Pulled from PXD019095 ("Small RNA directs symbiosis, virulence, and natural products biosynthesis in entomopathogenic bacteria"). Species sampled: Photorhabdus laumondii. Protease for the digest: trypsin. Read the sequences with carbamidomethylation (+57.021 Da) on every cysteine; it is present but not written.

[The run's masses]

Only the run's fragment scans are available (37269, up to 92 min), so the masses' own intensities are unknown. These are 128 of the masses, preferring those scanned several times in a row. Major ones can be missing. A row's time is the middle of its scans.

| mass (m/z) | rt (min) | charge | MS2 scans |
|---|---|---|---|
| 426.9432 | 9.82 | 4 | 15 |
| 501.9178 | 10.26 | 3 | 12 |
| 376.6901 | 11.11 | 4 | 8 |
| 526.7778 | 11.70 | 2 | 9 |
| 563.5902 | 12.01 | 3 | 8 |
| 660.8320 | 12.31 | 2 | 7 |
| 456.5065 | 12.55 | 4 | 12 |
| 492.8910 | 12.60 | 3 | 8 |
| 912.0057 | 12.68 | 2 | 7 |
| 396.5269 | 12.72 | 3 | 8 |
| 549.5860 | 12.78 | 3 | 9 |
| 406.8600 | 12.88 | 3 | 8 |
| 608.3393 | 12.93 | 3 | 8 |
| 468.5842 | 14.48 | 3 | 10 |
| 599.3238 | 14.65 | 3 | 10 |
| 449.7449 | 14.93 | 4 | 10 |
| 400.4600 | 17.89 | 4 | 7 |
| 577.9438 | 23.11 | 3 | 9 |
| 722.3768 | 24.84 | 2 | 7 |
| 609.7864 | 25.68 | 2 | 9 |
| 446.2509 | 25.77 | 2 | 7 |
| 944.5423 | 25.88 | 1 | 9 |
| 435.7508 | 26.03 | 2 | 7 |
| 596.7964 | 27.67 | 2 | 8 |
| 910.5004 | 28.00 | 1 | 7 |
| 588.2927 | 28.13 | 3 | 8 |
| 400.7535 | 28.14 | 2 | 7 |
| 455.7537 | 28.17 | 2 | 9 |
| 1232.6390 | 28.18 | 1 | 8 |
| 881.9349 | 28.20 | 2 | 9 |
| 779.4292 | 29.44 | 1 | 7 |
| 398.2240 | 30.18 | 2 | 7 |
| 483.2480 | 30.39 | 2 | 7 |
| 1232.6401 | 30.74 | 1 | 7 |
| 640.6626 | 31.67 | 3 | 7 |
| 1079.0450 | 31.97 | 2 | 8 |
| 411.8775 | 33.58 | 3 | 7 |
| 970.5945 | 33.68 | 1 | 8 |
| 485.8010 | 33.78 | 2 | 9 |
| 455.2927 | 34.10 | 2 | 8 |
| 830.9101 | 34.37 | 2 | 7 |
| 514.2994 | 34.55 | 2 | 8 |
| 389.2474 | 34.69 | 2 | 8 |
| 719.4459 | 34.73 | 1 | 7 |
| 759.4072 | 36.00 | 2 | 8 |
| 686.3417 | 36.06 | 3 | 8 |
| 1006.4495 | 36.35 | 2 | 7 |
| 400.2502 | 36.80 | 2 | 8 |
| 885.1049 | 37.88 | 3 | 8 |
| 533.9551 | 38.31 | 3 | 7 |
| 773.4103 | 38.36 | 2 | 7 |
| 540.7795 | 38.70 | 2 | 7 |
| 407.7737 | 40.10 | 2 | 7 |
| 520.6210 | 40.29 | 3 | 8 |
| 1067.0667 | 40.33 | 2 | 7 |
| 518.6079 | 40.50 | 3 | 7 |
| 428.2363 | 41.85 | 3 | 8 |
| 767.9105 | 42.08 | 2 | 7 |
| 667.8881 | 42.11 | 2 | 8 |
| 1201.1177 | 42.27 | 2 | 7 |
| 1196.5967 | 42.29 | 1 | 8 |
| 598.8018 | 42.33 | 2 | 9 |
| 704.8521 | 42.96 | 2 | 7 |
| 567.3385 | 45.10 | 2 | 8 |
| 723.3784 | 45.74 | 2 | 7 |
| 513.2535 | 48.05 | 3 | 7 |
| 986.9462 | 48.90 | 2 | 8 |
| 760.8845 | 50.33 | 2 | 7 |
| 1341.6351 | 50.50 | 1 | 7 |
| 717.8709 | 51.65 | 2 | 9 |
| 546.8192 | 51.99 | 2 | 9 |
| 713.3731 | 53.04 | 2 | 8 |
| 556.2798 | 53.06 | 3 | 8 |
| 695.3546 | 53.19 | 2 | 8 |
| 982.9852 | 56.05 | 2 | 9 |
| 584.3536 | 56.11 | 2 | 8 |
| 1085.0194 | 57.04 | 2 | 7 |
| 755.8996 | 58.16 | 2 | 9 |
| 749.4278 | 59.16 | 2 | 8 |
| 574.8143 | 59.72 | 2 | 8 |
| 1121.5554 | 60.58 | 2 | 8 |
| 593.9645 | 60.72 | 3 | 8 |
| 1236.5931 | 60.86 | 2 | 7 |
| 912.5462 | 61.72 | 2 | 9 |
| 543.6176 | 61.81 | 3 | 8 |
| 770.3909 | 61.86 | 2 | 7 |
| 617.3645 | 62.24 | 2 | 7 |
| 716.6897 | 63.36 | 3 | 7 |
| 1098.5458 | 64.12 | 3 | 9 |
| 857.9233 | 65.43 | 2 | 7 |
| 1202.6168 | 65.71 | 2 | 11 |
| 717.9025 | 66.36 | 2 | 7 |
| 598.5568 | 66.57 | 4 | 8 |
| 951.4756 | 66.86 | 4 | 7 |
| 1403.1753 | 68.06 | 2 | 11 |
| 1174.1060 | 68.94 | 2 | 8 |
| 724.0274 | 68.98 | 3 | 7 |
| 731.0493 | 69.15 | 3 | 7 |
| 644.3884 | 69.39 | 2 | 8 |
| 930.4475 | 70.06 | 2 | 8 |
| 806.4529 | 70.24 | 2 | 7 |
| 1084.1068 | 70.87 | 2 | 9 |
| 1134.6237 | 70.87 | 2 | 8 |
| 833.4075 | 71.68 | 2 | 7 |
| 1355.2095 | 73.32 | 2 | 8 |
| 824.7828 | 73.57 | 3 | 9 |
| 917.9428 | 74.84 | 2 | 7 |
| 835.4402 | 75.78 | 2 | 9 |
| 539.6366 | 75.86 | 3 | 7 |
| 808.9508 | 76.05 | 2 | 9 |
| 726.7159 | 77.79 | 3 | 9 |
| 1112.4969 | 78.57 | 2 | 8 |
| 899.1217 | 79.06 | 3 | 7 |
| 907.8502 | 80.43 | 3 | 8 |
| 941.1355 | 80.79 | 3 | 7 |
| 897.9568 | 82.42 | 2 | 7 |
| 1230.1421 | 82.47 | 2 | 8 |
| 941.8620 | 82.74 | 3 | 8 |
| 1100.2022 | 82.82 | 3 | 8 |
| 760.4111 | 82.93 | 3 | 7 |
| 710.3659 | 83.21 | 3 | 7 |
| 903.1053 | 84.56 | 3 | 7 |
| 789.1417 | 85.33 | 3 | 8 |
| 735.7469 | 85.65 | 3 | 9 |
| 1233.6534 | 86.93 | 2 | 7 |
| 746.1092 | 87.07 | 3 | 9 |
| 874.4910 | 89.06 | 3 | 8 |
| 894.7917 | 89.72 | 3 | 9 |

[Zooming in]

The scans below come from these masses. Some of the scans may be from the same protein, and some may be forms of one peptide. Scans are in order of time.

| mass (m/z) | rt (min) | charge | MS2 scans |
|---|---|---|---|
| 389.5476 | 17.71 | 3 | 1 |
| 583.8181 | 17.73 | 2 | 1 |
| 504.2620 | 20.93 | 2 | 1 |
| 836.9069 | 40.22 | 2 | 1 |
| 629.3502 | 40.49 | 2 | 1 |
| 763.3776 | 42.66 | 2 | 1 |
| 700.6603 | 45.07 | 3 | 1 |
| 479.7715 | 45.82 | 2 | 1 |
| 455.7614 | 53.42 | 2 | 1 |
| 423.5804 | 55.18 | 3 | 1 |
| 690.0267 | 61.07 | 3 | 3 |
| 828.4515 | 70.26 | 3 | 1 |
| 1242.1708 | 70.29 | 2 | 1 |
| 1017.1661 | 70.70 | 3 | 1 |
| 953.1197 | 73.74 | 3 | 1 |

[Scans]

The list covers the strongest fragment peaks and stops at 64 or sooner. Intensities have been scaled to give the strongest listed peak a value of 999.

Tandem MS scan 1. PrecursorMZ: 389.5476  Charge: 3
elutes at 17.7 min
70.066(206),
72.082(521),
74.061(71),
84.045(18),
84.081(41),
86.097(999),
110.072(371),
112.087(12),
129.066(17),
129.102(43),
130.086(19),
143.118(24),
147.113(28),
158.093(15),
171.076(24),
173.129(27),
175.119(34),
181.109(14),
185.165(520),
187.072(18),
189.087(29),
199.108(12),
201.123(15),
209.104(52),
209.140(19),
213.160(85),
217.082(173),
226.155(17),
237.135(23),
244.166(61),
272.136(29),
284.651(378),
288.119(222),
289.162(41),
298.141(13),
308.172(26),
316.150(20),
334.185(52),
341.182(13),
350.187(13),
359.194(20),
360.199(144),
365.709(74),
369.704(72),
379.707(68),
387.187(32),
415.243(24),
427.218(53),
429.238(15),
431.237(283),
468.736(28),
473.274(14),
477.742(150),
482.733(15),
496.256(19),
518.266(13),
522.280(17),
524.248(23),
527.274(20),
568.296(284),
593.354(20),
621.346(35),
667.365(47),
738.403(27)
Peak annotations:
- 175.119: y1+
- 289.162: y3+
- 360.199: y4+
- 431.237: y5+
- 568.296: y6+
- 284.651: y6++
- 667.365: y7+
- 334.185: y7++
- 738.403: y8+
- 369.704: y8++
- 427.218: y9++
- 477.742: y10++
- 527.274: y11++
- 213.160: b2+
- 429.238: b4+
- 158.093: y1-NH3+
- 272.136: y3-NH3+
- 468.736: y10-H2O++
- 518.266: y11-H2O++
- 185.165: a2+
- 129.066: internal AG
- 173.129: internal VT-CO
- 181.109: internal HA-CO
- 187.072: internal DA
- 189.087: internal TD-CO
- 201.123: internal VT
- 209.104: internal HA
- 209.140: internal VH-CO
- 217.082: internal TD
- 237.135: internal VH
- 288.119: internal TDA
- 298.141: internal VTD-H2O
- 308.172: internal AVH
- 316.150: internal VTD
- 387.187: internal VTDA
- 72.082: imm(V)
- 74.061: imm(T)
- 86.097: imm(L/I)
- 110.072: imm(H)
- 112.087: imm(R-NH3)
Call: LVTDAVHAAGGR
Confidence in the match: 99%
Alternative assignments: -
From: Alkene reductase (GPY51_04520, A0A6L9JKG0)

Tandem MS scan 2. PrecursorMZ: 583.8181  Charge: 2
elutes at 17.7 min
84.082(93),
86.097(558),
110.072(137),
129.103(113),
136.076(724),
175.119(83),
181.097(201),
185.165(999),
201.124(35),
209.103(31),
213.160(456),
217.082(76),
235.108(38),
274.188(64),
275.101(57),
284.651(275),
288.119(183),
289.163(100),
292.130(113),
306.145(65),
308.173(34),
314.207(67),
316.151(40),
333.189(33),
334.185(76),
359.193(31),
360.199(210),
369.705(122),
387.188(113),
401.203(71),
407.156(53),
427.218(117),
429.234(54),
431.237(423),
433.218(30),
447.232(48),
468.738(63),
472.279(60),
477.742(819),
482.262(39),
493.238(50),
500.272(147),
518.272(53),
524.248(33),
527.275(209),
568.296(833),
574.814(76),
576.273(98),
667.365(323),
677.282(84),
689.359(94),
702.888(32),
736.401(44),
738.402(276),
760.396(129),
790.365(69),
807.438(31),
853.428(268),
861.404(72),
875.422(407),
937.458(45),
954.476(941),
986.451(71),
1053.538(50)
Same neutral mass as scan 1, at another charge and at about the same time. The peaks in common include that scan's y6++, y7+, y7++, y8+, y8++, y9++, y10++ and y11++.
Peak annotations:
- 175.119: y1+
- 289.163: y3+
- 360.199: y4+
- 431.237: y5+
- 568.296: y6+
- 284.651: y6++
- 667.365: y7+
- 334.185: y7++
- 738.402: y8+
- 369.705: y8++
- 853.428: y9+
- 427.218: y9++
- 954.476: y10+
- 477.742: y10++
- 1053.538: y11+
- 527.275: y11++
- 213.160: b2+
- 314.207: b3+
- 429.234: b4+
- 500.272: b5+
- 736.401: b7+
- 807.438: b8+
- 937.458: y10-NH3+
- 468.738: y10-H2O++
- 518.272: y11-H2O++
- 482.262: b5-H2O+
- 185.165: a2+
- 472.279: a5+
- 574.814: prec-H2O++
- 201.124: internal VT
- 209.103: internal HA
- 217.082: internal TD
- 288.119: internal TDA
- 308.173: internal AVH
- 316.151: internal VTD
- 387.188: internal VTDA
- 86.097: imm(L/I)
- 110.072: imm(H)
Call: LVTDAVHAAGGR
Confidence in the match: 99%
Alternative assignments: -
From: Alkene reductase (GPY51_04520, A0A6L9JKG0)
Likely interfering peptide: YQDALENASR, charge 2, m/z 583.78; its peaks: b2+ 292.130, y3+ 333.189, b3+ 407.156, y4+ 447.232, y5+ 576.273, y6+ 689.359, y7+ 760.396, y8+ 875.422

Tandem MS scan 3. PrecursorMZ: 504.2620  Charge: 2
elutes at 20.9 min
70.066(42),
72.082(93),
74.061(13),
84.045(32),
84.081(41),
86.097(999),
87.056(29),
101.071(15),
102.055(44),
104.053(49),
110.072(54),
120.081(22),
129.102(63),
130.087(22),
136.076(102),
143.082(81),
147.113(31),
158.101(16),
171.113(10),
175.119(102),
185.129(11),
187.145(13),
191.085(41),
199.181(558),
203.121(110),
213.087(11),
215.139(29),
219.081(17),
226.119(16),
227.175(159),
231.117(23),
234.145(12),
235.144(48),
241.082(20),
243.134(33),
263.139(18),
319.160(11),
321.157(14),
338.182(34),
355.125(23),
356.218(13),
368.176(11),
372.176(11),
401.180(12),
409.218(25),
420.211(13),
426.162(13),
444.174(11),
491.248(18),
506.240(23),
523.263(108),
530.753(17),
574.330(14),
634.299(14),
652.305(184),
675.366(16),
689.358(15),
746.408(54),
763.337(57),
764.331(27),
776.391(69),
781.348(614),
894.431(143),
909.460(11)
Peak annotations:
- 175.119: y1+
- 338.182: y2+
- 409.218: y3+
- 523.263: y4+
- 652.305: y5+
- 781.348: y6+
- 894.431: y7+
- 227.175: b2+
- 356.218: b3+
- 321.157: y2-NH3+
- 506.240: y4-NH3+
- 634.299: y5-H2O+
- 763.337: y6-H2O+
- 199.181: a2+
- 215.139: internal LE-CO
- 243.134: internal LE
- 372.176: internal LEE
- 444.174: internal EENA
- 84.045: imm(E-H2O)
- 86.097: imm(L/I)
- 87.056: imm(N)
- 102.055: imm(E)
- 136.076: imm(Y)
- 764.331: y6-H2O+ iso1
Call: LLEENAYR
Confidence in the match: 99%
Alternative assignments: -
From: Baseplate assembly protein (GPY51_16940, A0A6L9JV08)

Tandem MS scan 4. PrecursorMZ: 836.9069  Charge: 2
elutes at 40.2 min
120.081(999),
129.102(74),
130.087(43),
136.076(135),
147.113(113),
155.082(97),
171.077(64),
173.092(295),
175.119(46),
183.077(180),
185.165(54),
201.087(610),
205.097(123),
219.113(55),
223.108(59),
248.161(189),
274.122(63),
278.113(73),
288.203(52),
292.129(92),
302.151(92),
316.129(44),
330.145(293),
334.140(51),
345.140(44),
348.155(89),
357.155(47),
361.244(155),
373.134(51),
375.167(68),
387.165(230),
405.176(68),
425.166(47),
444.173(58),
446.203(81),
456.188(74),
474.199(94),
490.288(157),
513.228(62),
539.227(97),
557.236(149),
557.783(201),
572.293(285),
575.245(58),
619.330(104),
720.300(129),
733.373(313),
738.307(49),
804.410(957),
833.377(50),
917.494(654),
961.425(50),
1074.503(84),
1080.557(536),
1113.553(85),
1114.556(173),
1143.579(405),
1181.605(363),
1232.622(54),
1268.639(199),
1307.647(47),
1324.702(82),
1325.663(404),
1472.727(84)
Peak annotations:
- 147.113: y1+
- 248.161: y2+
- 361.244: y3+
- 490.288: y4+
- 619.330: y5+
- 733.373: y6+
- 804.410: y7+
- 917.494: y8+
- 1080.557: y9+
- 1181.605: y10+
- 1268.639: y11+
- 1325.663: y12+
- 1472.727: y13+
- 201.087: b2+
- 348.155: b3+
- 405.176: b4+
- 129.102: y1-H2O+
- 130.087: y1-NH3+
- 1307.647: y12-H2O+
- 183.077: b2-H2O+
- 330.145: b3-H2O+
- 387.165: b4-H2O+
- 474.199: b5-H2O+
- 575.245: b6-H2O+
- 738.307: b7-H2O+
- 173.092: a2+
- 205.097: internal FG
- 219.113: internal AF
- 274.122: internal FGS-H2O
- 292.129: internal FGS
- 373.134: internal NEE
- 444.173: internal ANEE
- 120.081: imm(F)
- 136.076: imm(Y)
Call: EAFGSTYIANEELTK
Confidence in the match: 99%
Alternative assignments: -
From: Alkene reductase (GPY51_04520, A0A6L9JKG0)

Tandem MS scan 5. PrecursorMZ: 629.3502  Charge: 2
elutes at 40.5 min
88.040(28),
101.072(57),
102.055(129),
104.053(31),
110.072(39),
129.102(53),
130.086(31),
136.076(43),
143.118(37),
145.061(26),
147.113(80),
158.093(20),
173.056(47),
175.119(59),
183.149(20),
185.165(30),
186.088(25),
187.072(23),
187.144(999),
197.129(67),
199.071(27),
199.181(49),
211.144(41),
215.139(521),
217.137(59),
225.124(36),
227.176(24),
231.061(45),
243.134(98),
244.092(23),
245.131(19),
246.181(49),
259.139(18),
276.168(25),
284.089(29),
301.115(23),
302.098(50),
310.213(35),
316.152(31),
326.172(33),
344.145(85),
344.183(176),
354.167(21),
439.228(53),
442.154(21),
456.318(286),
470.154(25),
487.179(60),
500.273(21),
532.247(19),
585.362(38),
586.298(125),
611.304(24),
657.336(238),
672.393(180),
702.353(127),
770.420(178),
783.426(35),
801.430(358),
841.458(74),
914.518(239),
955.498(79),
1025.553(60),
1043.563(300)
Peak annotations:
- 147.113: y1+
- 246.181: y2+
- 456.318: y4+
- 585.362: y5+
- 672.393: y6+
- 801.430: y7+
- 914.518: y8+
- 1043.563: y9+
- 215.139: b2+
- 344.183: b3+
- 129.102: y1-H2O+
- 130.086: y1-NH3+
- 783.426: y7-H2O+
- 1025.553: y9-H2O+
- 197.129: b2-H2O+
- 326.172: b3-H2O+
- 187.144: a2+
- 183.149: internal PL-CO
- 211.144: internal PL
- 225.124: internal LE-H2O
- 243.134: internal LE
- 310.213: internal PLV
- 102.055: imm(E)
Call: TLELESEPLVK
Confidence in the match: 85%
Alternative assignments: TLELESEPIVK (10%)
Leucine and isoleucine cannot be told apart here.
From: Baseplate assembly protein (GPY51_16940, A0A6L9JV08)

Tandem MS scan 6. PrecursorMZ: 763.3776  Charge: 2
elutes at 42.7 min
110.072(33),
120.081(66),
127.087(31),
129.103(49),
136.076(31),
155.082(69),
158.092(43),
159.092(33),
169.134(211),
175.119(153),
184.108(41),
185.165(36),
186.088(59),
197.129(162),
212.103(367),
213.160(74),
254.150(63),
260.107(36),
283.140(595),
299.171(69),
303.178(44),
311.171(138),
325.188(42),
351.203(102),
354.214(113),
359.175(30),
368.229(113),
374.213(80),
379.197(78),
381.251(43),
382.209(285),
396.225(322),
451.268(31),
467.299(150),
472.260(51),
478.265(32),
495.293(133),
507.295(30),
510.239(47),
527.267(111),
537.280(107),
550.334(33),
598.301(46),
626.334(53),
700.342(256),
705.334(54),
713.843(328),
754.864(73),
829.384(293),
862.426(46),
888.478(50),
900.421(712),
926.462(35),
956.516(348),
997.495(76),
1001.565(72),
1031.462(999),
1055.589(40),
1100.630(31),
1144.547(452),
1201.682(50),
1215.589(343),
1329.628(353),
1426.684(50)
Peak annotations:
- 175.119: y1+
- 303.178: y2+
- 374.213: y3+
- 537.280: y4+
- 700.342: y5+
- 829.384: y6+
- 900.421: y7+
- 1031.462: y8+
- 1144.547: y9+
- 1215.589: y10+
- 1329.628: y11+
- 1426.684: y12+
- 713.843: y12++
- 197.129: b2+
- 311.171: b3+
- 382.209: b4+
- 495.293: b5+
- 626.334: b6+
- 158.092: y1-NH3+
- 705.334: y12-NH3++
- 478.265: b5-NH3+
- 169.134: a2+
- 354.214: a4+
- 467.299: a5+
- 754.864: prec-NH3++
- 184.108: internal PN-CO
- 186.088: internal NA
- 212.103: internal PN
- 283.140: internal PNA
- 299.171: internal NAL
- 396.225: internal PNAL
- 527.267: internal PNALM
- 598.301: internal PNALMA
- 136.076: imm(Y)
Call: VPNALMAEYYAQR
Confidence in the match: 99%
Alternative assignments: -
From: Alkene reductase (GPY51_04520, A0A6L9JKG0)

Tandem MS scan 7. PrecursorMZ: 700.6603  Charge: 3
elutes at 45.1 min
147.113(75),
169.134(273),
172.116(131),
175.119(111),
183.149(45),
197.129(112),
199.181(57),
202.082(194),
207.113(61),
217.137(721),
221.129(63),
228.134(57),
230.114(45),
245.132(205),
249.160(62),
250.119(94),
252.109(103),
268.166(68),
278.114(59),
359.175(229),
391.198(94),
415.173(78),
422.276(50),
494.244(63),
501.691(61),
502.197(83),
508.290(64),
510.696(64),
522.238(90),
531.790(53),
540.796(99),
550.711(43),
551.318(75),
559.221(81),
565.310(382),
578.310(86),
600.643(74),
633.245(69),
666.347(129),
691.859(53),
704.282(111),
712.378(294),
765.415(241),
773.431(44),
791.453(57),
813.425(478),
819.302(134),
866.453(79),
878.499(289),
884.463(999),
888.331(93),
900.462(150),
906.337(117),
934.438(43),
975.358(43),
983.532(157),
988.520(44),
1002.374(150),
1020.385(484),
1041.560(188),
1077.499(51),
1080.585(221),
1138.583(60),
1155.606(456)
Peak annotations:
- 175.119: y1+
- 508.290: y4+
- 565.310: y5+
- 712.378: y6+
- 813.425: y7+
- 884.463: y8+
- 983.532: y9+
- 1080.585: y10+
- 540.796: y10++
- 252.109: b3+
- 415.173: b4+
- 633.245: b6+
- 704.282: b7+
- 906.337: b9+
- 1020.385: b10+
- 510.696: b10++
- 559.221: b11++
- 866.453: y8-H2O+
- 531.790: y10-H2O++
- 888.331: b9-H2O+
- 1002.374: b10-H2O+
- 501.691: b10-H2O++
- 550.711: b11-NH3++
- 169.134: internal PV-CO
- 197.129: internal PV
- 202.082: internal SN
- 268.166: internal PVA
- 391.198: internal GYVA
Call: GGHYSMADSNPVATFGYVAR
Confidence in the match: 99%
Alternative assignments: -
From: Alkene reductase (GPY51_04520, A0A6L9JKG0)
Likely interfering peptide: MINYLVDEFKK, charge 2, m/z 700.37; its peaks: y1+ 147.113, b2+ 245.132, b3+ 359.175, y3+ 422.276, b4+ 522.238, y4+ 551.318, y5+ 666.347, y6+ 765.415, y7+ 878.499, y8+ 1041.560, y9+ 1155.606

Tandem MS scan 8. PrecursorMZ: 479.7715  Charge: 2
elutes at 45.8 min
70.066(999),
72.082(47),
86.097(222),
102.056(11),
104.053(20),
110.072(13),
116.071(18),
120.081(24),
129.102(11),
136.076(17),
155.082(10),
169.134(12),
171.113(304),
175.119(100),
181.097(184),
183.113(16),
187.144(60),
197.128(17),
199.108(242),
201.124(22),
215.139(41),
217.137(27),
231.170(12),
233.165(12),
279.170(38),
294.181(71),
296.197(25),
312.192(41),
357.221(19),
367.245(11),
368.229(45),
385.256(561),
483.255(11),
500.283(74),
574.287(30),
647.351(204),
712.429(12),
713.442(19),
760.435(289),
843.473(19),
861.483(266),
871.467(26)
Peak annotations:
- 175.119: y1+
- 385.256: y3+
- 500.283: y4+
- 647.351: y5+
- 760.435: y6+
- 861.483: y7+
- 199.108: b2+
- 312.192: b3+
- 574.287: b5+
- 367.245: y3-H2O+
- 368.229: y3-NH3+
- 483.255: y4-NH3+
- 843.473: y7-H2O+
- 181.097: b2-H2O+
- 294.181: b3-H2O+
- 171.113: a2+
- 187.144: internal TL-CO
- 197.128: internal TL-H2O
- 215.139: internal TL
- 70.066: imm(P)
- 86.097: imm(L/I)
- 120.081: imm(F)
Call: PTLFDPIR
Confidence in the match: 99%
Alternative assignments: -
From: Alkene reductase (GPY51_04520, A0A6L9JKG0)

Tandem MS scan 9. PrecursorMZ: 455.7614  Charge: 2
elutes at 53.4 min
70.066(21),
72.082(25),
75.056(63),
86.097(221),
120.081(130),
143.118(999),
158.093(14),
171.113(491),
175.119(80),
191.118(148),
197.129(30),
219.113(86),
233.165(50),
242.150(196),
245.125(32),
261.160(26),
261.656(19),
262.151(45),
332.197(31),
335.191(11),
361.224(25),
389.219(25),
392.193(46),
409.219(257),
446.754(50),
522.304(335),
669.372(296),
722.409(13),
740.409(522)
Peak annotations:
- 175.119: y1+
- 262.151: y2+
- 409.219: y3+
- 522.304: y4+
- 261.656: y4++
- 669.372: y5+
- 335.191: y5++
- 740.409: y6+
- 171.113: b2+
- 242.150: b3+
- 389.219: b4+
- 158.093: y1-NH3+
- 245.125: y2-NH3+
- 392.193: y3-NH3+
- 143.118: a2+
- 361.224: a4+
- 446.754: prec-H2O++
- 191.118: internal AF-CO
- 219.113: internal AF
- 233.165: internal FI-CO
- 261.160: internal FI
- 332.197: internal IAF
- 86.097: imm(L/I)
- 120.081: imm(F)
Call: GIAFIFSR
Confidence in the match: 99%
Alternative assignments: -
From: Alkene reductase (GPY51_04520, A0A6L9JKG0)

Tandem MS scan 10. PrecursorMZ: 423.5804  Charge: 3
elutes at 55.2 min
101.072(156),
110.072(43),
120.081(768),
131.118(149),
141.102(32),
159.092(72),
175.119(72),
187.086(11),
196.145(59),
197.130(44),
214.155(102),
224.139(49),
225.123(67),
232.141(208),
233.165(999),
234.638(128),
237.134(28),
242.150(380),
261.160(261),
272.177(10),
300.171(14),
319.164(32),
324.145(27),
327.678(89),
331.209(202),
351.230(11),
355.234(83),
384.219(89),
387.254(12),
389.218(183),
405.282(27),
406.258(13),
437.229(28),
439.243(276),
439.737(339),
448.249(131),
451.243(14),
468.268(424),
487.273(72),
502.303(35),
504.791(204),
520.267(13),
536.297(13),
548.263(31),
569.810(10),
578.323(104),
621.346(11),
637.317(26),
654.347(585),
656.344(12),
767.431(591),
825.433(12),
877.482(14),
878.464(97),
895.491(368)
Peak annotations:
- 175.119: y1+
- 232.141: y2+
- 331.209: y3+
- 468.268: y4+
- 234.638: y4++
- 654.347: y5+
- 327.678: y5++
- 767.431: y6+
- 384.219: y6++
- 895.491: y7+
- 448.249: y7++
- 504.791: y8++
- 578.323: y9++
- 261.160: b2+
- 502.303: b4+
- 451.243: y4-NH3+
- 637.317: y5-NH3+
- 319.164: y5-NH3++
- 878.464: y7-NH3+
- 439.737: y7-NH3++
- 569.810: y9-NH3++
- 233.165: a2+
- 214.155: internal IQ-CO
- 237.134: internal HV
- 242.150: internal IQ
- 272.177: internal LW-CO
- 300.171: internal LW
- 324.145: internal WH
- 355.234: internal IQL
- 389.218: internal FIQ
- 437.229: internal LWH
- 536.297: internal LWHV
- 101.072: imm(Q)
- 110.072: imm(H)
- 120.081: imm(F)
- 159.092: imm(W)
Call: IFIQLWHVGR
Confidence in the match: 99%
Alternative assignments: -
From: Alkene reductase (GPY51_04520, A0A6L9JKG0)

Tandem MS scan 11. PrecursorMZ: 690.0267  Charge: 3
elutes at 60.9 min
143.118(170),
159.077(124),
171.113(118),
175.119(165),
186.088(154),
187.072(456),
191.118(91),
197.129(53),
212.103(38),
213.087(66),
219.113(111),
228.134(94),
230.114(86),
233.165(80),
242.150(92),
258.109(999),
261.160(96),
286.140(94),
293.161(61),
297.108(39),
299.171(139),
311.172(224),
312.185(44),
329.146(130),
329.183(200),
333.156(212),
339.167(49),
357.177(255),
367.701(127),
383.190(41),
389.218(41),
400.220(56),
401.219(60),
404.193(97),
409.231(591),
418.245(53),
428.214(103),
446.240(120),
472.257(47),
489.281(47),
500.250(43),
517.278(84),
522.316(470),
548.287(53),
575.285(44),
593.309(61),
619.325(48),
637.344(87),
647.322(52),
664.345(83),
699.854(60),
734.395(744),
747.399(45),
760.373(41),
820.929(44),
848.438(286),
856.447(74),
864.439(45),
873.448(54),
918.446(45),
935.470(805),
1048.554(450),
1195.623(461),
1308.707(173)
Peak annotations:
- 175.119: y1+
- 409.231: y3+
- 522.316: y4+
- 637.344: y5+
- 734.395: y6+
- 367.701: y6++
- 848.438: y7+
- 935.470: y8+
- 1048.554: y9+
- 1195.623: y10+
- 1308.707: y11+
- 747.399: y13++
- 820.929: y14++
- 856.447: y15++
- 187.072: b2+
- 258.109: b3+
- 357.177: b4+
- 428.214: b5+
- 575.285: b6+
- 873.448: b9+
- 918.446: y8-NH3+
- 339.167: b4-H2O+
- 159.077: a2+
- 230.114: a3+
- 329.183: a4+
- 400.220: a5+
- 143.118: internal AV-CO
- 171.113: internal AV
- 186.088: internal GQ
- 191.118: internal AF-CO
- 212.103: internal NP
- 213.087: internal PD
- 219.113: internal AF
- 233.165: internal LF-CO
- 242.150: internal QL
- 261.160: internal LF
- 286.140: internal DAV
- 299.171: internal GQL
- 333.156: internal FGQ
- 389.218: internal QLF
- 404.193: internal AFGQ
- 446.240: internal FGQL
Call: ADAVAFGQLFISNPDLPHR
Confidence in the match: 99%
Alternative assignments: -
From: Alkene reductase (GPY51_04520, A0A6L9JKG0)

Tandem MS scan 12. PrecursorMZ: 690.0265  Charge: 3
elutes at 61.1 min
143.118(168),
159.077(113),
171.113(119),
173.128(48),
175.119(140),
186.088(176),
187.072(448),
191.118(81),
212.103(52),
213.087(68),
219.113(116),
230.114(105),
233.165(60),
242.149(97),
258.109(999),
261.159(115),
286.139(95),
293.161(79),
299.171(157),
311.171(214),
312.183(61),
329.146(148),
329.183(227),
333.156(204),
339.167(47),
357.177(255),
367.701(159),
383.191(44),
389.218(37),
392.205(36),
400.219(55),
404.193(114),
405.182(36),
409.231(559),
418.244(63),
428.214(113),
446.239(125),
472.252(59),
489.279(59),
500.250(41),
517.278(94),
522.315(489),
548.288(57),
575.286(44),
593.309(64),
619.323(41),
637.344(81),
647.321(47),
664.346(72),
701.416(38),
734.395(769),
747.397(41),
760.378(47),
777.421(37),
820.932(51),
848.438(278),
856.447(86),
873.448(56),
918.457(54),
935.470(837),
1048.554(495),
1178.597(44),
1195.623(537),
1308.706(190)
The same precursor as scan 11 and at about the same time. Recurring here: that scan's y7+, y8+, y9+, y10+, y11+, y13++, y14++ and y15++.
Peak annotations:
- 175.119: y1+
- 409.231: y3+
- 522.315: y4+
- 637.344: y5+
- 734.395: y6+
- 367.701: y6++
- 848.438: y7+
- 935.470: y8+
- 1048.554: y9+
- 1195.623: y10+
- 1308.706: y11+
- 747.397: y13++
- 820.932: y14++
- 856.447: y15++
- 187.072: b2+
- 258.109: b3+
- 357.177: b4+
- 428.214: b5+
- 575.286: b6+
- 873.448: b9+
- 392.205: y3-NH3+
- 1178.597: y10-NH3+
- 339.167: b4-H2O+
- 159.077: a2+
- 230.114: a3+
- 329.183: a4+
- 400.219: a5+
- 143.118: internal AV-CO
- 171.113: internal AV
- 186.088: internal GQ
- 191.118: internal AF-CO
- 212.103: internal NP
- 213.087: internal PD
- 219.113: internal AF
- 233.165: internal LF-CO
- 242.149: internal QL
- 261.159: internal LF
- 286.139: internal DAV
- 299.171: internal GQL
- 333.156: internal FGQ
- 389.218: internal QLF
- 404.193: internal AFGQ
- 446.239: internal FGQL
Call: ADAVAFGQLFISNPDLPHR
Confidence in the match: 99%
Alternative assignments: -
From: Alkene reductase (GPY51_04520, A0A6L9JKG0)

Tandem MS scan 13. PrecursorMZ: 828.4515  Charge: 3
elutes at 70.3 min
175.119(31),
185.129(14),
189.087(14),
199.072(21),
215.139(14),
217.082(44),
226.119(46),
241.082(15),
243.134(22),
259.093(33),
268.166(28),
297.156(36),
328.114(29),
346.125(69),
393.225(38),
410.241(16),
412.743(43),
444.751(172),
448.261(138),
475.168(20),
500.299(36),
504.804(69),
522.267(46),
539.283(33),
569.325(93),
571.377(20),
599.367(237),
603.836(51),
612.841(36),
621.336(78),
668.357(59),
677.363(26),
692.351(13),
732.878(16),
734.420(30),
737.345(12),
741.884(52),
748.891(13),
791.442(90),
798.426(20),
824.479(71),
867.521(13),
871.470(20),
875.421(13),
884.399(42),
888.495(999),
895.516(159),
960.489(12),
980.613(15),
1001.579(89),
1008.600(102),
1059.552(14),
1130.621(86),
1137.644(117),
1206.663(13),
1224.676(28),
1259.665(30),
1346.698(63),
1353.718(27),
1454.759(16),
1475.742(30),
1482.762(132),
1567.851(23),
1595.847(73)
Peak annotations:
- 175.119: y1+
- 393.225: y3+
- 522.267: y4+
- 621.336: y5+
- 734.420: y6+
- 791.442: y7+
- 888.495: y8+
- 444.751: y8++
- 1001.579: y9+
- 1130.621: y10+
- 1259.665: y11+
- 1346.698: y12+
- 1475.742: y13+
- 500.299: b4+
- 599.367: b5+
- 824.479: b7+
- 412.743: b7++
- 895.516: b8+
- 448.261: b8++
- 1008.600: b9+
- 504.804: b9++
- 1137.644: b10+
- 569.325: b10++
- 1224.676: b11+
- 612.841: b11++
- 1353.718: b12+
- 677.363: b12++
- 1482.762: b13+
- 741.884: b13++
- 1595.847: b14+
- 798.426: b14++
- 871.470: y8-NH3+
- 1206.663: b11-H2O+
- 603.836: b11-H2O++
- 668.357: b12-H2O++
- 732.878: b13-H2O++
- 571.377: a5+
- 867.521: a8+
- 980.613: a9+
- 1454.759: a13+
- 1567.851: a14+
- 185.129: internal AL
- 189.087: internal ES-CO
- 199.072: internal ES-H2O
- 215.139: internal LE-CO
- 217.082: internal ES
- 226.119: internal PQ
- 241.082: internal EE-H2O
- 243.134: internal LE
- 259.093: internal EE
- 268.166: internal IPG
- 297.156: internal PQA
- 328.114: internal ESE-H2O
- 346.125: internal ESE
- 410.241: internal PQAL
- 475.168: internal ESEE
- 539.283: internal PQALE
Call: RPFVVPQALESEEIPGIVEAFR
Confidence in the match: 99%
Alternative assignments: -
From: Alkene reductase (GPY51_04520, A0A6L9JKG0)

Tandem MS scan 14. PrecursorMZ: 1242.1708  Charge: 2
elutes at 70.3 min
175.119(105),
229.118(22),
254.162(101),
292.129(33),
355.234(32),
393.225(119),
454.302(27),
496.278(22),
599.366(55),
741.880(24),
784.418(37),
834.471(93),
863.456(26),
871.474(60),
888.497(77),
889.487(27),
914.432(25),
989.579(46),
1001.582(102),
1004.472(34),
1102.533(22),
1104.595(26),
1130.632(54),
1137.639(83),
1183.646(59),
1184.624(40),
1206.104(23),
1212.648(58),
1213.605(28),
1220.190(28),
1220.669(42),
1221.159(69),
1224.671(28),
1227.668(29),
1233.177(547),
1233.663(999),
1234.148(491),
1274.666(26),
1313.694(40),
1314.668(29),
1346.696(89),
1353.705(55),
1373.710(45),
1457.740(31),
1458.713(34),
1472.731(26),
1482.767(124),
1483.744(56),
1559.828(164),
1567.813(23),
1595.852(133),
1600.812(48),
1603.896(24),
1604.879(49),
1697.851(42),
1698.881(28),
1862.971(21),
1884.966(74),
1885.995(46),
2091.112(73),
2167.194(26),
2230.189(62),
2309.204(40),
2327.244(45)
The same neutral mass as scan 13, at another charge and at about the same time. Recurring here: that scan's b13++, b14+, y1+, y3+, y8+, y9+, y10+ and y12+.
Peak annotations:
- 175.119: y1+
- 393.225: y3+
- 888.497: y8+
- 1001.582: y9+
- 1130.632: y10+
- 1346.696: y12+
- 1884.966: y17+
- 2230.189: y20+
- 2327.244: y21+
- 254.162: b2+
- 599.366: b5+
- 1137.639: b10+
- 1224.671: b11+
- 1353.705: b12+
- 1482.767: b13+
- 741.880: b13++
- 1595.852: b14+
- 1862.971: b17+
- 2091.112: b19+
- 2309.204: b21+
- 871.474: y8-NH3+
- 1457.740: y13-H2O+
- 1458.713: y13-NH3+
- 1233.177: prec-H2O++
- 1233.663: prec-NH3++
- 229.118: internal VE
- 496.278: internal PGIVE
- 889.487: y8+ iso1
- 1234.148: prec-NH3++ iso1
- 1885.995: y17+ iso1
Call: RPFVVPQALESEEIPGIVEAFR
Confidence in the match: 99%
Alternative assignments: -
From: Alkene reductase (GPY51_04520, A0A6L9JKG0)

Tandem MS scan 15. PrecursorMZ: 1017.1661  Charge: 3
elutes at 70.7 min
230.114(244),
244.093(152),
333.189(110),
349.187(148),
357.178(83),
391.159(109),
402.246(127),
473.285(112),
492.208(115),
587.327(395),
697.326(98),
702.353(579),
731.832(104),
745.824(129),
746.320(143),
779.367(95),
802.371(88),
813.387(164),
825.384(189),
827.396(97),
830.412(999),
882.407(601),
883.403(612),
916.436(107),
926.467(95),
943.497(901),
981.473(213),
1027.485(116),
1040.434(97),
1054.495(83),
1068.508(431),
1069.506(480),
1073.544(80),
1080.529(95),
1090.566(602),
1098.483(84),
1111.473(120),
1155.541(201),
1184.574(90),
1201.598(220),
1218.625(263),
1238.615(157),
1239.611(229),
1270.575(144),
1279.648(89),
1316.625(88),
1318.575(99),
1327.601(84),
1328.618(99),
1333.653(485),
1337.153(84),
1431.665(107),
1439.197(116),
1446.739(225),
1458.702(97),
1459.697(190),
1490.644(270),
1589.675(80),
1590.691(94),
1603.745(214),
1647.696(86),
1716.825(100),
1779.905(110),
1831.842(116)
Peak annotations:
- 402.246: y3+
- 473.285: y4+
- 587.327: y5+
- 702.353: y6+
- 830.412: y7+
- 943.497: y8+
- 1090.566: y9+
- 1218.625: y10+
- 1333.653: y11+
- 1446.739: y12+
- 1779.905: y15+
- 1080.529: y19++
- 1201.598: y21++
- 1279.648: y23++
- 1337.153: y24++
- 1439.197: y26++
- 230.114: b3+
- 492.208: b5+
- 1027.485: b10+
- 1155.541: b12+
- 1270.575: b13+
- 1327.601: b14+
- 1490.644: b15+
- 745.824: b15++
- 1603.745: b16+
- 802.371: b16++
- 1716.825: b17+
- 1831.842: b18+
- 916.436: b18++
- 813.387: y7-NH3+
- 926.467: y8-NH3+
- 1073.544: y9-NH3+
- 1316.625: y11-NH3+
- 244.093: internal DQ
- 357.178: internal LDQ
- 391.159: internal DQF
- 746.320: b15++ iso1
- 1328.618: b14+ iso1
Call: TAGFDGVEIHGAN(+0.98)GYLLDQFLQDNANLR
Confidence in the match: 99%
Alternative assignments: -
From: Alkene reductase (GPY51_04520, A0A6L9JKG0)

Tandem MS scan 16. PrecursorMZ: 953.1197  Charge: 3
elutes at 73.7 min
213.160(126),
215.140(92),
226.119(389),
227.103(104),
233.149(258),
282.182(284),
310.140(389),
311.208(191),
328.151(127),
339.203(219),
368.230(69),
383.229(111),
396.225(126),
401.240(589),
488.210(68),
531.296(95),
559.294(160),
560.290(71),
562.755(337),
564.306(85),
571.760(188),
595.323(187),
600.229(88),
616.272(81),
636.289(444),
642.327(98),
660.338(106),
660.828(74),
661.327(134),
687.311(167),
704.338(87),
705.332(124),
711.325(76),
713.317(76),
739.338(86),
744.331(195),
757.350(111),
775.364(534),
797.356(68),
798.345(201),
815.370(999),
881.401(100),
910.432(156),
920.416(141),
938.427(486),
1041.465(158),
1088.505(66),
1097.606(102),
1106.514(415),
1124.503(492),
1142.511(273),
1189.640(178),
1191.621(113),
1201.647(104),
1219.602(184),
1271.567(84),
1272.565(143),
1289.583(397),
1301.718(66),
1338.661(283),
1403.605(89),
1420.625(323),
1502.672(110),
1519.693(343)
Peak annotations:
- 233.149: y2+
- 401.240: y4+
- 564.306: y5+
- 1338.661: y13+
- 687.311: b6+
- 815.370: b7+
- 1041.465: b9+
- 1142.511: b10+
- 1289.583: b11+
- 1420.625: b12+
- 1519.693: b13+
- 215.140: y2-H2O+
- 383.229: y4-H2O+
- 661.327: y6-H2O+
- 797.356: b7-H2O+
- 798.345: b7-NH3+
- 1124.503: b10-H2O+
- 1271.567: b11-H2O+
- 1272.565: b11-NH3+
- 1403.605: b12-NH3+
- 1502.672: b13-NH3+
- 226.119: internal QP
- 227.103: internal PE
- 282.182: internal PAL
- 310.140: internal PET-H2O
- 328.151: internal PET
- 339.203: internal PGAI
- 396.225: internal PGAIG
- 488.210: internal PFNE
- 559.294: internal PGAIGY
- 616.272: internal PFNEQ
- 705.332: internal PETFMV
- 744.331: internal PFNEQQ
- 560.290: internal PGAIGY iso1
Call: APFNEQQPETFMVPGAIGYTDYPALT
Confidence in the match: 90%
Alternative assignments: -
From: Alkene reductase (GPY51_04520, A0A6L9JKG0)

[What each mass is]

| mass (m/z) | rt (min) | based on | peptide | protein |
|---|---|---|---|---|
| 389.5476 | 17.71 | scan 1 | LVTDAVHAAGGR | Alkene reductase (A0A6L9JKG0) |
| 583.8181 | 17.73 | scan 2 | LVTDAVHAAGGR | Alkene reductase (A0A6L9JKG0) |
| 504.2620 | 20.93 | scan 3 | LLEENAYR | Baseplate assembly protein (A0A6L9JV08) |
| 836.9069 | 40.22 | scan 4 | EAFGSTYIANEELTK | Alkene reductase (A0A6L9JKG0) |
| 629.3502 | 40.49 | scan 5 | TLELESEPLVK | Baseplate assembly protein (A0A6L9JV08) |
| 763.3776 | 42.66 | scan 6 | VPNALMAEYYAQR | Alkene reductase (A0A6L9JKG0) |
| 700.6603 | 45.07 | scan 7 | GGHYSMADSNPVATFGYVAR | Alkene reductase (A0A6L9JKG0) |
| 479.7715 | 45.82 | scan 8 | PTLFDPIR | Alkene reductase (A0A6L9JKG0) |
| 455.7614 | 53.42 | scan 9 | GIAFIFSR | Alkene reductase (A0A6L9JKG0) |
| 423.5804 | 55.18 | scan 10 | IFIQLWHVGR | Alkene reductase (A0A6L9JKG0) |
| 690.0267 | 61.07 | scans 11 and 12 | ADAVAFGQLFISNPDLPHR | Alkene reductase (A0A6L9JKG0) |
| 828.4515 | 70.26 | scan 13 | RPFVVPQALESEEIPGIVEAFR | Alkene reductase (A0A6L9JKG0) |
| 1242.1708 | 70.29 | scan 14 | RPFVVPQALESEEIPGIVEAFR | Alkene reductase (A0A6L9JKG0) |
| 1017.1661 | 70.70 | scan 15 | TAGFDGVEIHGAN(+0.98)GYLLDQFLQDNANLR | Alkene reductase (A0A6L9JKG0) |
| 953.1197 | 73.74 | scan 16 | APFNEQQPETFMVPGAIGYTDYPALT | Alkene reductase (A0A6L9JKG0) |

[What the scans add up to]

- Scans 1, 2, 4, 6, 7, 8, 9, 10, 11, 12, 13, 14, 15 and 16: 11 peptides of Alkene reductase (GPY51_04520, A0A6L9JKG0). These scans cover residues 2-9, 35-47, 84-105, 136-157, 165-192, 231-250, 256-263, 277-291, 303-321 and 326-351 of its 351 residues.
- Scans 3 and 5: 2 peptides of Baseplate assembly protein (GPY51_16940, A0A6L9JV08). These scans cover residues 46-64 of its 332 residues.